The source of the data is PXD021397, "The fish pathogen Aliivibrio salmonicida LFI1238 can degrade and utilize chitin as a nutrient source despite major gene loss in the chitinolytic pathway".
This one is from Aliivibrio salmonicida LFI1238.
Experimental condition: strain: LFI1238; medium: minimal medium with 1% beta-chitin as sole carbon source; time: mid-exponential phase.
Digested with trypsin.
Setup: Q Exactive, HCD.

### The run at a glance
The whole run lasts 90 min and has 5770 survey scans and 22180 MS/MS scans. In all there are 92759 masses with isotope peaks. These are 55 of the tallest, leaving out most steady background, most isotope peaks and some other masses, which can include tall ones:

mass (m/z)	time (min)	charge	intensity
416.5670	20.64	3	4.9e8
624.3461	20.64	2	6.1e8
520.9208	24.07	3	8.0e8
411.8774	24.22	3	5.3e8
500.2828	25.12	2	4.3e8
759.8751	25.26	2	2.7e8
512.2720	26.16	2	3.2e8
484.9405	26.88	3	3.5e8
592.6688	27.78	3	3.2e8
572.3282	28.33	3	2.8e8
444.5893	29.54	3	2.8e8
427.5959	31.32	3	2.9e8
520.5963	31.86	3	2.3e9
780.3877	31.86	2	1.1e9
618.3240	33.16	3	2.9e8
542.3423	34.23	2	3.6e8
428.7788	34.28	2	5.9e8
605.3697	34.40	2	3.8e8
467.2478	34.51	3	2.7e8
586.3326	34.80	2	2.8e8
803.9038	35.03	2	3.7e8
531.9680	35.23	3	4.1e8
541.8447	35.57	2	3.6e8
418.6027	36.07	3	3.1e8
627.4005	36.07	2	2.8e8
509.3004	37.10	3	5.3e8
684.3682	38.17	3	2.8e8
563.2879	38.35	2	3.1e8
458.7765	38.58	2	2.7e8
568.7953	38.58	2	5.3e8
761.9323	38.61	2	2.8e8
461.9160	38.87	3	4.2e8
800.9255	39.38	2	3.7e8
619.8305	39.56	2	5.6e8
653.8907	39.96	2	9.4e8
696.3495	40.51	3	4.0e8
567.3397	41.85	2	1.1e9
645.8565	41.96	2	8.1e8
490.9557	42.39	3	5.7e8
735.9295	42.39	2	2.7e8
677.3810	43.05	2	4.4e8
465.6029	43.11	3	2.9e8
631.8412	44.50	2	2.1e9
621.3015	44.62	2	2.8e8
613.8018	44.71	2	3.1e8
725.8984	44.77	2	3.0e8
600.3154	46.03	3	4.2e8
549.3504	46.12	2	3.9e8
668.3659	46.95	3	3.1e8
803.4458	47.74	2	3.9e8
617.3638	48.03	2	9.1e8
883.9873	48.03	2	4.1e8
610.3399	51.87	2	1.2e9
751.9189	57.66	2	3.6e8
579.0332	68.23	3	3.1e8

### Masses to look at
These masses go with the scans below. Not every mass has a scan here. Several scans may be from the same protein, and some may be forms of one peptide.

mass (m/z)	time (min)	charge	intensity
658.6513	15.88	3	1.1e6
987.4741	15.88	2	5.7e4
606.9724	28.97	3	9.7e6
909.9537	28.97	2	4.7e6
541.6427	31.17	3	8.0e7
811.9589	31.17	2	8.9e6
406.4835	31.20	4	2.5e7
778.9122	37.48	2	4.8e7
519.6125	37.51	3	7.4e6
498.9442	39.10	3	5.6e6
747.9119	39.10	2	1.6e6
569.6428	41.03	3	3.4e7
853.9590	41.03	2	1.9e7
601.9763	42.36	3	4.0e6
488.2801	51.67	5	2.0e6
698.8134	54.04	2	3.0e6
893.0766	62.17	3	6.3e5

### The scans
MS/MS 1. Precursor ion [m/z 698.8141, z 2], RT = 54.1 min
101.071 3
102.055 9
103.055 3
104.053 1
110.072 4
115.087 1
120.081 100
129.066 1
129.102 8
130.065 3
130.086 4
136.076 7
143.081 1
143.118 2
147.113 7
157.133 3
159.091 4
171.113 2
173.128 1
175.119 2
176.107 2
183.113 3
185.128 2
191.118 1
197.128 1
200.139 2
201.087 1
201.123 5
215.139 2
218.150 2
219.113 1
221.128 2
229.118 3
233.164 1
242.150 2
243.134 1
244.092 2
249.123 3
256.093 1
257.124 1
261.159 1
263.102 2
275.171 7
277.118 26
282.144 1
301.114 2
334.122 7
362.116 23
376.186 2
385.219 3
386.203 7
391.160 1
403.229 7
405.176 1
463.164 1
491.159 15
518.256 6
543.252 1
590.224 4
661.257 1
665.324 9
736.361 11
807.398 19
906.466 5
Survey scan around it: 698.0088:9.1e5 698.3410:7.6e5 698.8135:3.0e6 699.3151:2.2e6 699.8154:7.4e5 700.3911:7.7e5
Candidate peptides: {"C(+39.99)AFEVAAFDQGAK": "likely"}
Fragment ions:
| m/z | ion |
|---|---|
| 147.11 | y1 |
| 218.15 | y2 |
| 275.17 | y3 |
| 403.23 | y4 |
| 518.26 | y5 |
| 665.32 | y6 |
| 736.36 | y7 |
| 807.40 | y8 |
| 906.47 | y9 |
| 362.12 | b3 |
| 491.16 | b4 |
| 590.22 | b5 |
| 129.10 | y1-H2O |
| 130.09 | y1-NH3 |
| 200.14 | y2-H2O |
| 201.12 | y2-NH3 |
| 385.22 | y4-H2O |
| 386.20 | y4-NH3 |
| 334.12 | a3 |
| 463.16 | a4 |
| 115.09 | internal-AA-CO |
| 129.07 | internal-GA |
| 143.08 | internal-AA |
| 143.12 | internal-VA-CO |
| 171.11 | internal-VA |
| 191.12 | internal-AF-CO |
| 219.11 | internal-AF |
| 229.12 | internal-EV |
| 242.15 | internal-VAA |
| 244.09 | internal-DQ |
| 249.12 | internal-FE-CO |
| 257.12 | internal-QGA |
| 263.10 | internal-FD |
| 277.12 | internal-FE |
| 301.11 | internal-DQG |
| 376.19 | internal-FEV |
| 391.16 | internal-FDQ |
| 405.18 | internal-AAFD |
| 101.07 | imm(Q) |
| 102.06 | imm(E) |
| 120.08 | imm(F) |

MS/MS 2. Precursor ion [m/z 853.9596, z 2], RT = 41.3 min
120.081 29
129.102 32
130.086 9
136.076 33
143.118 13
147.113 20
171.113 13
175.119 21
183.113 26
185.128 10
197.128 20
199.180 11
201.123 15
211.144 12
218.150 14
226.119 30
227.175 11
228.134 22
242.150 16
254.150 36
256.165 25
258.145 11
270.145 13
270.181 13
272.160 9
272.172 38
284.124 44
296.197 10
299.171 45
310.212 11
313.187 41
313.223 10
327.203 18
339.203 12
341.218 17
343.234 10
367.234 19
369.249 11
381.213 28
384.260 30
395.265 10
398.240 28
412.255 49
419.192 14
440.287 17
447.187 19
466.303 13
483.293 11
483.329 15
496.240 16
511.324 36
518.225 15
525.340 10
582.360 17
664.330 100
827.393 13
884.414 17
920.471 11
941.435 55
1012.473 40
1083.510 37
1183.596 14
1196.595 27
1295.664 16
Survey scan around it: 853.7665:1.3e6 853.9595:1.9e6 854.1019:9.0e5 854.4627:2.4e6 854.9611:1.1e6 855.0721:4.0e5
Candidate peptides: {"AAIGVVLAAGGYPADYAK": "near certain"}
Fragment ions:
| m/z | ion |
|---|---|
| 147.11 | y1 |
| 218.15 | y2 |
| 381.21 | y3 |
| 496.24 | y4 |
| 664.33 | y6 |
| 827.39 | y7 |
| 884.41 | y8 |
| 941.44 | y9 |
| 1012.47 | y10 |
| 1083.51 | y11 |
| 1196.60 | y12 |
| 1295.66 | y13 |
| 256.17 | b3 |
| 313.19 | b4 |
| 412.26 | b5 |
| 511.32 | b6 |
| 129.10 | y1-H2O |
| 130.09 | y1-NH3 |
| 201.12 | y2-NH3 |
| 384.26 | a5 |
| 483.33 | a6 |
| 143.12 | internal-IG-CO |
| 171.11 | internal-IG |
| 185.13 | internal-AI |
| 242.15 | internal-AIG |
| 270.18 | internal-IGV |
| 284.12 | internal-PAD |
| 341.22 | internal-AIGV |
| 369.25 | internal-IGVV |
| 447.19 | internal-YPAD |
| 518.23 | internal-PADYA |
| 136.08 | imm(Y) |

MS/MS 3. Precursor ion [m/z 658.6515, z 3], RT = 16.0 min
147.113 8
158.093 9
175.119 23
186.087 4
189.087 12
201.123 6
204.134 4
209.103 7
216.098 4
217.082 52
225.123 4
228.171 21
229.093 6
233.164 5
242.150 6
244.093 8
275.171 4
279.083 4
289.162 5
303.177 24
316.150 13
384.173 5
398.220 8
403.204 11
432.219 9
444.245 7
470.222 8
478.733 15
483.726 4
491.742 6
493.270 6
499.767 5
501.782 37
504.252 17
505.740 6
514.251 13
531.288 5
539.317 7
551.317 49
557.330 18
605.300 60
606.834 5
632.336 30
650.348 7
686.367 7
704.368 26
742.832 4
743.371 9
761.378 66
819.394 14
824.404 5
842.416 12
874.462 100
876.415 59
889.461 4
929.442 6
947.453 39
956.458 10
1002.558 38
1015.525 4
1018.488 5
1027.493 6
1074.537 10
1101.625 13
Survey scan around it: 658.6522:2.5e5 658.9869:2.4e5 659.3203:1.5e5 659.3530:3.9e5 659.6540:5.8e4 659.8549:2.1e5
Candidate peptides: {"IFHAGTTNNAAGDVTTNGGR": "near certain"}
Fragment ions:
| m/z | ion |
|---|---|
| 175.12 | y1 |
| 289.16 | y3 |
| 403.20 | y4 |
| 504.25 | y5 |
| 605.30 | y6 |
| 704.37 | y7 |
| 819.39 | y8 |
| 876.42 | y9 |
| 947.45 | y10 |
| 1018.49 | y11 |
| 398.22 | b3 |
| 842.42 | b8 |
| 956.46 | b9 |
| 478.73 | b9++ |
| 1027.49 | b10 |
| 514.25 | b10++ |
| 158.09 | y1-NH3 |
| 929.44 | y10-H2O |
| 824.40 | b8-H2O |
| 470.22 | b9-NH3++ |
| 505.74 | b10-NH3++ |
| 233.16 | a2 |
| 229.09 | internal-NGG |
| 244.09 | internal-AGD |
Likely interfering peptide: SEVKLETVEQR, charge 2, m/z 659.35; its peaks: b2 217.08, y2 303.18, b3 316.15, y3 432.22, b4 444.25, y4 531.29, b5 557.33, y5 632.34, b6 686.37, y6 761.38, y7 874.46, y8 1002.56, b9 1015.53, y9 1101.63

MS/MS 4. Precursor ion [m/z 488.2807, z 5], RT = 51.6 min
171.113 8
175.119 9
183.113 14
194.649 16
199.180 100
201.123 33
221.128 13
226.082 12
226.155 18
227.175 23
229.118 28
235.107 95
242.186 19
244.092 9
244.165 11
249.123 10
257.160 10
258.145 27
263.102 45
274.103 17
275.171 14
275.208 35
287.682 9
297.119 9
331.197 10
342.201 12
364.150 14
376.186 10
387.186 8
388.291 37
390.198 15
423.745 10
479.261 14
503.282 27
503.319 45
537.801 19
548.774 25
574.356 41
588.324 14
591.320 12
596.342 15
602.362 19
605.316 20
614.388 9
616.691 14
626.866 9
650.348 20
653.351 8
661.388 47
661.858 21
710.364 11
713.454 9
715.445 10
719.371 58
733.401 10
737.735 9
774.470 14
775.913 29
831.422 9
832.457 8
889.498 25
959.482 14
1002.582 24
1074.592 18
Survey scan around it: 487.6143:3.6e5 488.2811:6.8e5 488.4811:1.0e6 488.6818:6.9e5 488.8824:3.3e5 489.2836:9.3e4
Candidate peptides: {"LLDFTPKEIQHLLDLSADLKK": "near certain"}
Fragment ions:
| m/z | ion |
|---|---|
| 275.21 | y2 |
| 388.29 | y3 |
| 194.65 | y3++ |
| 503.32 | y4 |
| 574.36 | y5 |
| 287.68 | y5++ |
| 661.39 | y6 |
| 331.20 | y6++ |
| 774.47 | y7 |
| 889.50 | y8 |
| 1002.58 | y9 |
| 626.87 | y11++ |
| 616.69 | y16+++ |
| 737.74 | y19+++ |
| 227.18 | b2 |
| 342.20 | b3 |
| 661.86 | b11++ |
| 832.46 | b14++ |
| 653.35 | b11-NH3++ |
| 199.18 | a2 |
| 274.10 | internal-SAD |
| 364.15 | internal-DFT |
| 376.19 | internal-LDF |
| 387.19 | internal-DLSA |
| 479.26 | internal-HLLD |
| 596.34 | internal-PKEIQ |
| 733.40 | internal-PKEIQH |

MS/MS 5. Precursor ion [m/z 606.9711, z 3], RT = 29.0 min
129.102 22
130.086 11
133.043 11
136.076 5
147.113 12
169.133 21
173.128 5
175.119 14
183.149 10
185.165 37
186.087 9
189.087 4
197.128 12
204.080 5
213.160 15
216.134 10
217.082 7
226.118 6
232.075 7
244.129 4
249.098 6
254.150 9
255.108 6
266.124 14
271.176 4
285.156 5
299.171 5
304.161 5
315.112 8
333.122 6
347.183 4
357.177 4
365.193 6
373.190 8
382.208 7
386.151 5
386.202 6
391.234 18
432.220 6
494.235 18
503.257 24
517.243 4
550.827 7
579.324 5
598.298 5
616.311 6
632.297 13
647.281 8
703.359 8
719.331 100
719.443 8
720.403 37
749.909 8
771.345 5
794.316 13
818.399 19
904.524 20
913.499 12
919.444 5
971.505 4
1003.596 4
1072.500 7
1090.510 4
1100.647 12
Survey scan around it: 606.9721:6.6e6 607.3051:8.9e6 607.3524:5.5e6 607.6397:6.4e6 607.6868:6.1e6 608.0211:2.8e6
Candidate peptides: {"VLC(+57.02)ATALGNTVSEAQER": "near certain"}
Fragment ions:
| m/z | ion |
|---|---|
| 175.12 | y1 |
| 304.16 | y2 |
| 432.22 | y3 |
| 503.26 | y4 |
| 632.30 | y5 |
| 719.33 | y6 |
| 818.40 | y7 |
| 919.44 | y8 |
| 517.24 | y9++ |
| 1090.51 | y10 |
| 213.16 | b2 |
| 373.19 | b3 |
| 616.31 | b6 |
| 1072.50 | y10-H2O |
| 598.30 | b6-H2O |
| 185.17 | a2 |
| 226.12 | internal-ATA-H2O |
| 244.13 | internal-ATA |
| 285.16 | internal-LGN |
| 315.11 | internal-C(+57.02)AT-H2O |
| 333.12 | internal-C(+57.02)AT |
| 386.20 | internal-LGNT |
| 133.04 | imm(C(cam)) |
Likely interfering peptide: HQVEILPVGQISKPFK, charge 3, m/z 607.35; its peaks: y1 147.11, b2 266.12, b3 365.19, y3 391.23, b4 494.24, y6 719.44, b6 720.40, y8 904.52, y9 1003.60, y10 1100.65

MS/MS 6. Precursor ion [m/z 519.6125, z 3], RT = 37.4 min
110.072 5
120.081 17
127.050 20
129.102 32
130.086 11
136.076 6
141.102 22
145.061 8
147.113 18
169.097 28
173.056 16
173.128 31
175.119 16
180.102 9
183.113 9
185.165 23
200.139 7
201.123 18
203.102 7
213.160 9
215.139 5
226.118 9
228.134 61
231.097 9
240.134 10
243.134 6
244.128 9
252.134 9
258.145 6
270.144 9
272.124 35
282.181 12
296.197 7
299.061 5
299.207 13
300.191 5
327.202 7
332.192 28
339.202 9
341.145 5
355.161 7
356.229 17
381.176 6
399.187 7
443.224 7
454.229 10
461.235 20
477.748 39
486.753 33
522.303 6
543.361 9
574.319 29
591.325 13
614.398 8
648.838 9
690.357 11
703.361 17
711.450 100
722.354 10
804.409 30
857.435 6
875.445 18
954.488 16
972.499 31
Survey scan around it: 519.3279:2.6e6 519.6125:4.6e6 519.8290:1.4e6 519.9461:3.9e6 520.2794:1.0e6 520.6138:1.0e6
Candidate peptides: {"GDVISLPATELEGQK": "near certain"}
Fragment ions:
| m/z | ion |
|---|---|
| 147.11 | y1 |
| 332.19 | y3 |
| 461.24 | y4 |
| 574.32 | y5 |
| 703.36 | y6 |
| 804.41 | y7 |
| 875.45 | y8 |
| 972.50 | y9 |
| 486.75 | y9++ |
| 173.06 | b2 |
| 272.12 | b3 |
| 129.10 | y1-H2O |
| 130.09 | y1-NH3 |
| 258.15 | y2-NH3 |
| 443.22 | y4-H2O |
| 857.44 | y8-H2O |
| 954.49 | y9-H2O |
| 477.75 | y9-H2O++ |
| 454.23 | b5-H2O |
| 145.06 | a2 |
| 244.13 | a3 |
| 252.13 | internal-PAT-H2O |
| 270.14 | internal-PAT |
| 282.18 | internal-LPA |
| 300.19 | internal-VIS |
| 399.19 | internal-PATE |
Likely interfering peptide: GGLVPAAILAR, charge 2, m/z 519.33; its peaks: y1 175.12, b3 228.13, b4 327.20, y5 543.36, y6 614.40, y7 711.45

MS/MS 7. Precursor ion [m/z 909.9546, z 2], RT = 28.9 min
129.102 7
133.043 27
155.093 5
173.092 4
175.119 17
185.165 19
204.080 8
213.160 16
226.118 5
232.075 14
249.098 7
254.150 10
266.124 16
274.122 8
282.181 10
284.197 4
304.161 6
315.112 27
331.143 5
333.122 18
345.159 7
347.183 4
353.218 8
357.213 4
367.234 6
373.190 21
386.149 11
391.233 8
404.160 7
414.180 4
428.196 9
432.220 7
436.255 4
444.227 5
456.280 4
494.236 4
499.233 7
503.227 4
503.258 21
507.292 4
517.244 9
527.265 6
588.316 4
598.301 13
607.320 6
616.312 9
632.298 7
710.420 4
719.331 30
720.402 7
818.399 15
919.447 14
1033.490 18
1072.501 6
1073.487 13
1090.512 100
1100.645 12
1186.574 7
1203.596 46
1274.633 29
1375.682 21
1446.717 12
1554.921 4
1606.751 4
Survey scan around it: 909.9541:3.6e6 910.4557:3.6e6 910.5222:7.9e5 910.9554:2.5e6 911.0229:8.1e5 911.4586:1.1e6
The same neutral mass as scan 5, in a different charge state and at about the same time. The peaks in common include scan 5's y3, y4, y5, y6, y7, y8, y9++ and y10.
Candidate peptides: {"VLC(+57.02)ATALGNTVSEAQER": "near certain"}
Fragment ions:
| m/z | ion |
|---|---|
| 175.12 | y1 |
| 304.16 | y2 |
| 432.22 | y3 |
| 503.26 | y4 |
| 632.30 | y5 |
| 719.33 | y6 |
| 818.40 | y7 |
| 919.45 | y8 |
| 1033.49 | y9 |
| 517.24 | y9++ |
| 1090.51 | y10 |
| 1203.60 | y11 |
| 1274.63 | y12 |
| 1375.68 | y13 |
| 1446.72 | y14 |
| 1606.75 | y15 |
| 213.16 | b2 |
| 373.19 | b3 |
| 444.23 | b4 |
| 616.31 | b6 |
| 1072.50 | y10-H2O |
| 1073.49 | y10-NH3 |
| 1186.57 | y11-NH3 |
| 527.27 | b5-H2O |
| 598.30 | b6-H2O |
| 185.17 | a2 |
| 588.32 | a6 |
| 173.09 | internal-AT |
| 204.08 | internal-C(+57.02)A-CO |
| 232.08 | internal-C(+57.02)A |
| 274.12 | internal-LC(+57.02) |
| 315.11 | internal-C(+57.02)AT-H2O |
| 333.12 | internal-C(+57.02)AT |
| 345.16 | internal-LC(+57.02)A |
| 357.21 | internal-ATAL |
| 404.16 | internal-C(+57.02)ATA |
| 133.04 | imm(C(cam)) |

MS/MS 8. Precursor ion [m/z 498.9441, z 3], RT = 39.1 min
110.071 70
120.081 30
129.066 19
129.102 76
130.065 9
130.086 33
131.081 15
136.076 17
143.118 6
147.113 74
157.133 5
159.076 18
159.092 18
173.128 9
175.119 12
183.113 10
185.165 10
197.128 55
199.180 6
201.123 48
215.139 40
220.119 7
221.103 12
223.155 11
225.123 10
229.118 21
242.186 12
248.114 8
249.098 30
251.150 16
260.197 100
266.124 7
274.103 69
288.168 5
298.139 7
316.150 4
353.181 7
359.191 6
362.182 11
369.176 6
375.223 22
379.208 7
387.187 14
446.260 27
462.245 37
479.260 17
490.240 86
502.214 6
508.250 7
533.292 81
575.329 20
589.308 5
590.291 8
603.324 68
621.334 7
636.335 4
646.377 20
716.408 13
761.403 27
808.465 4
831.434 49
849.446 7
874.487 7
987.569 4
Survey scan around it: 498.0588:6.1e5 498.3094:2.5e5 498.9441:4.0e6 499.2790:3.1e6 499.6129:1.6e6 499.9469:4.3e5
Candidate peptides: {"EIQHLLDLSADLK": "near certain"}
Fragment ions:
| m/z | ion |
|---|---|
| 147.11 | y1 |
| 260.20 | y2 |
| 375.22 | y3 |
| 446.26 | y4 |
| 533.29 | y5 |
| 646.38 | y6 |
| 761.40 | y7 |
| 874.49 | y8 |
| 987.57 | y9 |
| 508.25 | b4 |
| 621.33 | b5 |
| 849.45 | b7 |
| 129.10 | y1-H2O |
| 130.09 | y1-NH3 |
| 242.19 | y2-H2O |
| 225.12 | b2-H2O |
| 353.18 | b3-H2O |
| 490.24 | b4-H2O |
| 603.32 | b5-H2O |
| 716.41 | b6-H2O |
| 831.43 | b7-H2O |
| 215.14 | a2 |
| 131.08 | internal-SA-CO |
| 159.08 | internal-SA |
| 173.13 | internal-LS-CO |
| 183.11 | internal-LS-H2O |
| 201.12 | internal-LS |
| 223.16 | internal-HL-CO |
| 229.12 | internal-LD |
| 251.15 | internal-HL |
| 266.12 | internal-QH |
| 274.10 | internal-SAD |
| 298.14 | internal-DLS-H2O |
| 316.15 | internal-DLS |
| 379.21 | internal-IQH |
| 387.19 | internal-DLSA |
| 479.26 | internal-HLLD |
| 110.07 | imm(H) |

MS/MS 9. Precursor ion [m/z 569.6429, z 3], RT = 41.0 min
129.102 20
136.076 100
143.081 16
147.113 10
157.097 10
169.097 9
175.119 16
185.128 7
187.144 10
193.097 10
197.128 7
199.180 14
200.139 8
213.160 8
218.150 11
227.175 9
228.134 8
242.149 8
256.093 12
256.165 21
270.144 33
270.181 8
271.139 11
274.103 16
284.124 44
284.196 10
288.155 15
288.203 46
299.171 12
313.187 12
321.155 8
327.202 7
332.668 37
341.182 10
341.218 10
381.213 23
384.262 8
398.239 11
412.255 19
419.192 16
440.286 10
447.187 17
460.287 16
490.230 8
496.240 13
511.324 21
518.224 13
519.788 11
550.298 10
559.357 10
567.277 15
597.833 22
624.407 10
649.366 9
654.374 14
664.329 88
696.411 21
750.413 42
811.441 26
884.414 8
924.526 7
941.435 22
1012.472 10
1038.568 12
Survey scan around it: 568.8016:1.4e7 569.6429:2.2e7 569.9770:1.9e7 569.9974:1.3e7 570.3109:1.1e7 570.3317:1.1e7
The same neutral mass as scan 2, at another charge and at about the same time. The peaks in common include scan 2's y1, y2, y3, y4, y6, y8, y9 and y10.
Candidate peptides: {"AAIGVVLAAGGYPADYAK": "near certain"}
Fragment ions:
| m/z | ion |
|---|---|
| 147.11 | y1 |
| 218.15 | y2 |
| 381.21 | y3 |
| 496.24 | y4 |
| 567.28 | y5 |
| 664.33 | y6 |
| 332.67 | y6++ |
| 884.41 | y8 |
| 941.44 | y9 |
| 1012.47 | y10 |
| 143.08 | b2 |
| 256.17 | b3 |
| 313.19 | b4 |
| 412.26 | b5 |
| 511.32 | b6 |
| 624.41 | b7 |
| 129.10 | y1-H2O |
| 200.14 | y2-H2O |
| 384.26 | a5 |
| 242.15 | internal-AIG |
| 270.18 | internal-IGV |
| 284.12 | internal-PAD |
| 284.20 | internal-VLA |
| 341.22 | internal-AIGV |
| 447.19 | internal-YPAD |
| 518.22 | internal-PADYA |
| 136.08 | imm(Y) |
Likely interfering peptide: SSILLGVNIDHVATLR, charge 3, m/z 570.00; its peaks: y1 175.12, b3 288.16, y2 288.20, y4 460.29, y5 559.36, y6 696.41, y7 811.44, y8 924.53, y9 1038.57

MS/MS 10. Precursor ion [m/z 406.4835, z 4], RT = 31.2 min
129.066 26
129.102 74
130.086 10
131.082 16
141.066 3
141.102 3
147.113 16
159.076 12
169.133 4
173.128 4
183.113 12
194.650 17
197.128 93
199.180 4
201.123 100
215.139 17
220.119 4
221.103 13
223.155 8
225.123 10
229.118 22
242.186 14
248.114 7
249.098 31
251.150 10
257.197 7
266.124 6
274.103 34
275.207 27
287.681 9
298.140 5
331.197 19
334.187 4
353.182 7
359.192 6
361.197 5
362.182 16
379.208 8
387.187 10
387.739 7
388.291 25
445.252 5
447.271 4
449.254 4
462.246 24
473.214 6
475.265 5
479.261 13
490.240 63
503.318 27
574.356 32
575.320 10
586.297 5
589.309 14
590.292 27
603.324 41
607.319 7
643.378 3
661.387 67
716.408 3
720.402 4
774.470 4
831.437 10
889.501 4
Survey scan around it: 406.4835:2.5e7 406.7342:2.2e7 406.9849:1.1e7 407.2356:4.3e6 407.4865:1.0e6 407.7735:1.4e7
Relative to scan 8, the neutral mass is about 128.09 Da heavier. The peaks in common include that scan's y1. Shifted by that mass: that scan's y2 to 388.29 (y3 here), y3 to 503.32 (y4 here), y4 to 574.36 (y5 here), y5 to 661.39 (y6 here), y6 to 774.47 (y7 here).
Candidate peptides: {"EIQHLLDLSADLKK": "near certain"}
Fragment ions:
| m/z | ion |
|---|---|
| 147.11 | y1 |
| 275.21 | y2 |
| 388.29 | y3 |
| 194.65 | y3++ |
| 503.32 | y4 |
| 574.36 | y5 |
| 287.68 | y5++ |
| 661.39 | y6 |
| 331.20 | y6++ |
| 774.47 | y7 |
| 387.74 | y7++ |
| 889.50 | y8 |
| 445.25 | y8++ |
| 129.10 | y1-H2O |
| 130.09 | y1-NH3 |
| 257.20 | y2-H2O |
| 643.38 | y6-H2O |
| 225.12 | b2-H2O |
| 353.18 | b3-H2O |
| 490.24 | b4-H2O |
| 603.32 | b5-H2O |
| 716.41 | b6-H2O |
| 831.44 | b7-H2O |
| 215.14 | a2 |
| 274.10 | internal-SAD |
| 379.21 | internal-IQH |
| 387.19 | internal-DLSA |
| 479.26 | internal-HLLD |

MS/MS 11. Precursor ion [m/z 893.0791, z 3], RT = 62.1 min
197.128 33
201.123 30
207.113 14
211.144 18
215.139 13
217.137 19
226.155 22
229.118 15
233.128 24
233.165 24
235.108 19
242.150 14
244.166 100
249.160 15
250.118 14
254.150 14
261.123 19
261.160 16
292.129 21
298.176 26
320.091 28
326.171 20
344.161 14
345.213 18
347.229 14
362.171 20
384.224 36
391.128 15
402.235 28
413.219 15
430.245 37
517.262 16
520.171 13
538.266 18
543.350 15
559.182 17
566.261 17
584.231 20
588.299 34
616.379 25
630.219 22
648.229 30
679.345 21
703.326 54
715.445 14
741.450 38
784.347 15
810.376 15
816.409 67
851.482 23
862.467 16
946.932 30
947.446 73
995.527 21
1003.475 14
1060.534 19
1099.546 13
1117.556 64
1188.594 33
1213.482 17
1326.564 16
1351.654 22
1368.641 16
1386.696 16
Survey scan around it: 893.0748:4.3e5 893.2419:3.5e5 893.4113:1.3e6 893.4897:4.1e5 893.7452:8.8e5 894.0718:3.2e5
Candidate peptides: {"GM(+15.99)DAEGAPYTGFLYAGLMIDADGTPK": "near certain"}
Fragment ions:
| m/z | ion |
|---|---|
| 244.17 | y2 |
| 345.21 | y3 |
| 402.24 | y4 |
| 517.26 | y5 |
| 588.30 | y6 |
| 703.33 | y7 |
| 816.41 | y8 |
| 947.45 | y9 |
| 1060.53 | y10 |
| 1117.56 | y11 |
| 1188.59 | y12 |
| 1351.65 | y13 |
| 320.09 | b3 |
| 391.13 | b4 |
| 520.17 | b5 |
| 648.23 | b7 |
| 1213.48 | b12 |
| 1326.56 | b13 |
| 226.16 | y2-H2O |
| 384.22 | y4-H2O |
| 1099.55 | y11-H2O |
| 559.18 | b6-H2O |
| 584.23 | b7-CH4SO |
| 630.22 | b7-H2O |
| 201.12 | internal-ID-CO |
| 207.11 | internal-YA-CO |
| 229.12 | internal-ID |
| 233.13 | internal-PY-CO |
| 233.17 | internal-FL-CO |
| 235.11 | internal-YA |
| 242.15 | internal-AGL |
| 261.12 | internal-PY |
| 261.16 | internal-FL |
| 292.13 | internal-YAG |
| 344.16 | internal-PYT-H2O |
| 362.17 | internal-PYT |
| 566.26 | internal-PYTGF |
| 679.35 | internal-PYTGFL |

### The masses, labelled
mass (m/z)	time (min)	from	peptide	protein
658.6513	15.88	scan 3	IFHAGTTNNAAGDVTTNGGR	purD
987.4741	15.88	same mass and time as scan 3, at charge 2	IFHAGTTNNAAGDVTTNGGR	purD
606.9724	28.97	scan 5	VLC(+57.02)ATALGNTVSEAQER	purD
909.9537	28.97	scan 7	VLC(+57.02)ATALGNTVSEAQER	purD
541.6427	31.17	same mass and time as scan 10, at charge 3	EIQHLLDLSADLKK	argI
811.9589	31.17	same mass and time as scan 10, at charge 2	EIQHLLDLSADLKK	argI
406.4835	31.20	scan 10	EIQHLLDLSADLKK	argI
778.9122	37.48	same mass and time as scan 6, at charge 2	GDVISLPATELEGQK	purD
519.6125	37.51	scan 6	GDVISLPATELEGQK	purD
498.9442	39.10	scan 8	EIQHLLDLSADLK	argI
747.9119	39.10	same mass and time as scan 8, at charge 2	EIQHLLDLSADLK	argI
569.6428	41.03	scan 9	AAIGVVLAAGGYPADYAK	purD
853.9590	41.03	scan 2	AAIGVVLAAGGYPADYAK	purD
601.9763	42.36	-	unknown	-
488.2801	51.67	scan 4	LLDFTPKEIQHLLDLSADLKK	argI
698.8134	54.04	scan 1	C(+39.99)AFEVAAFDQGAK (uncertain)	argI, if the peptide is right
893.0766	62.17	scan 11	GM(+15.99)DAEGAPYTGFLYAGLMIDADGTPK	purD

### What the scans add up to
- Scans 2, 3, 5, 6, 7, 9 and 11: 5 peptides of Phosphoribosylamine--glycine ligase (purD, B6ENA9). These scans cover residues 258-283 and 330-399 of its 430 residues.
- Scans 4, 8 and 10: 3 peptides of Ornithine carbamoyltransferase (argI, B6EMS6). These scans cover residues 13-33 of its 334 residues. Scan 1 may belong here too.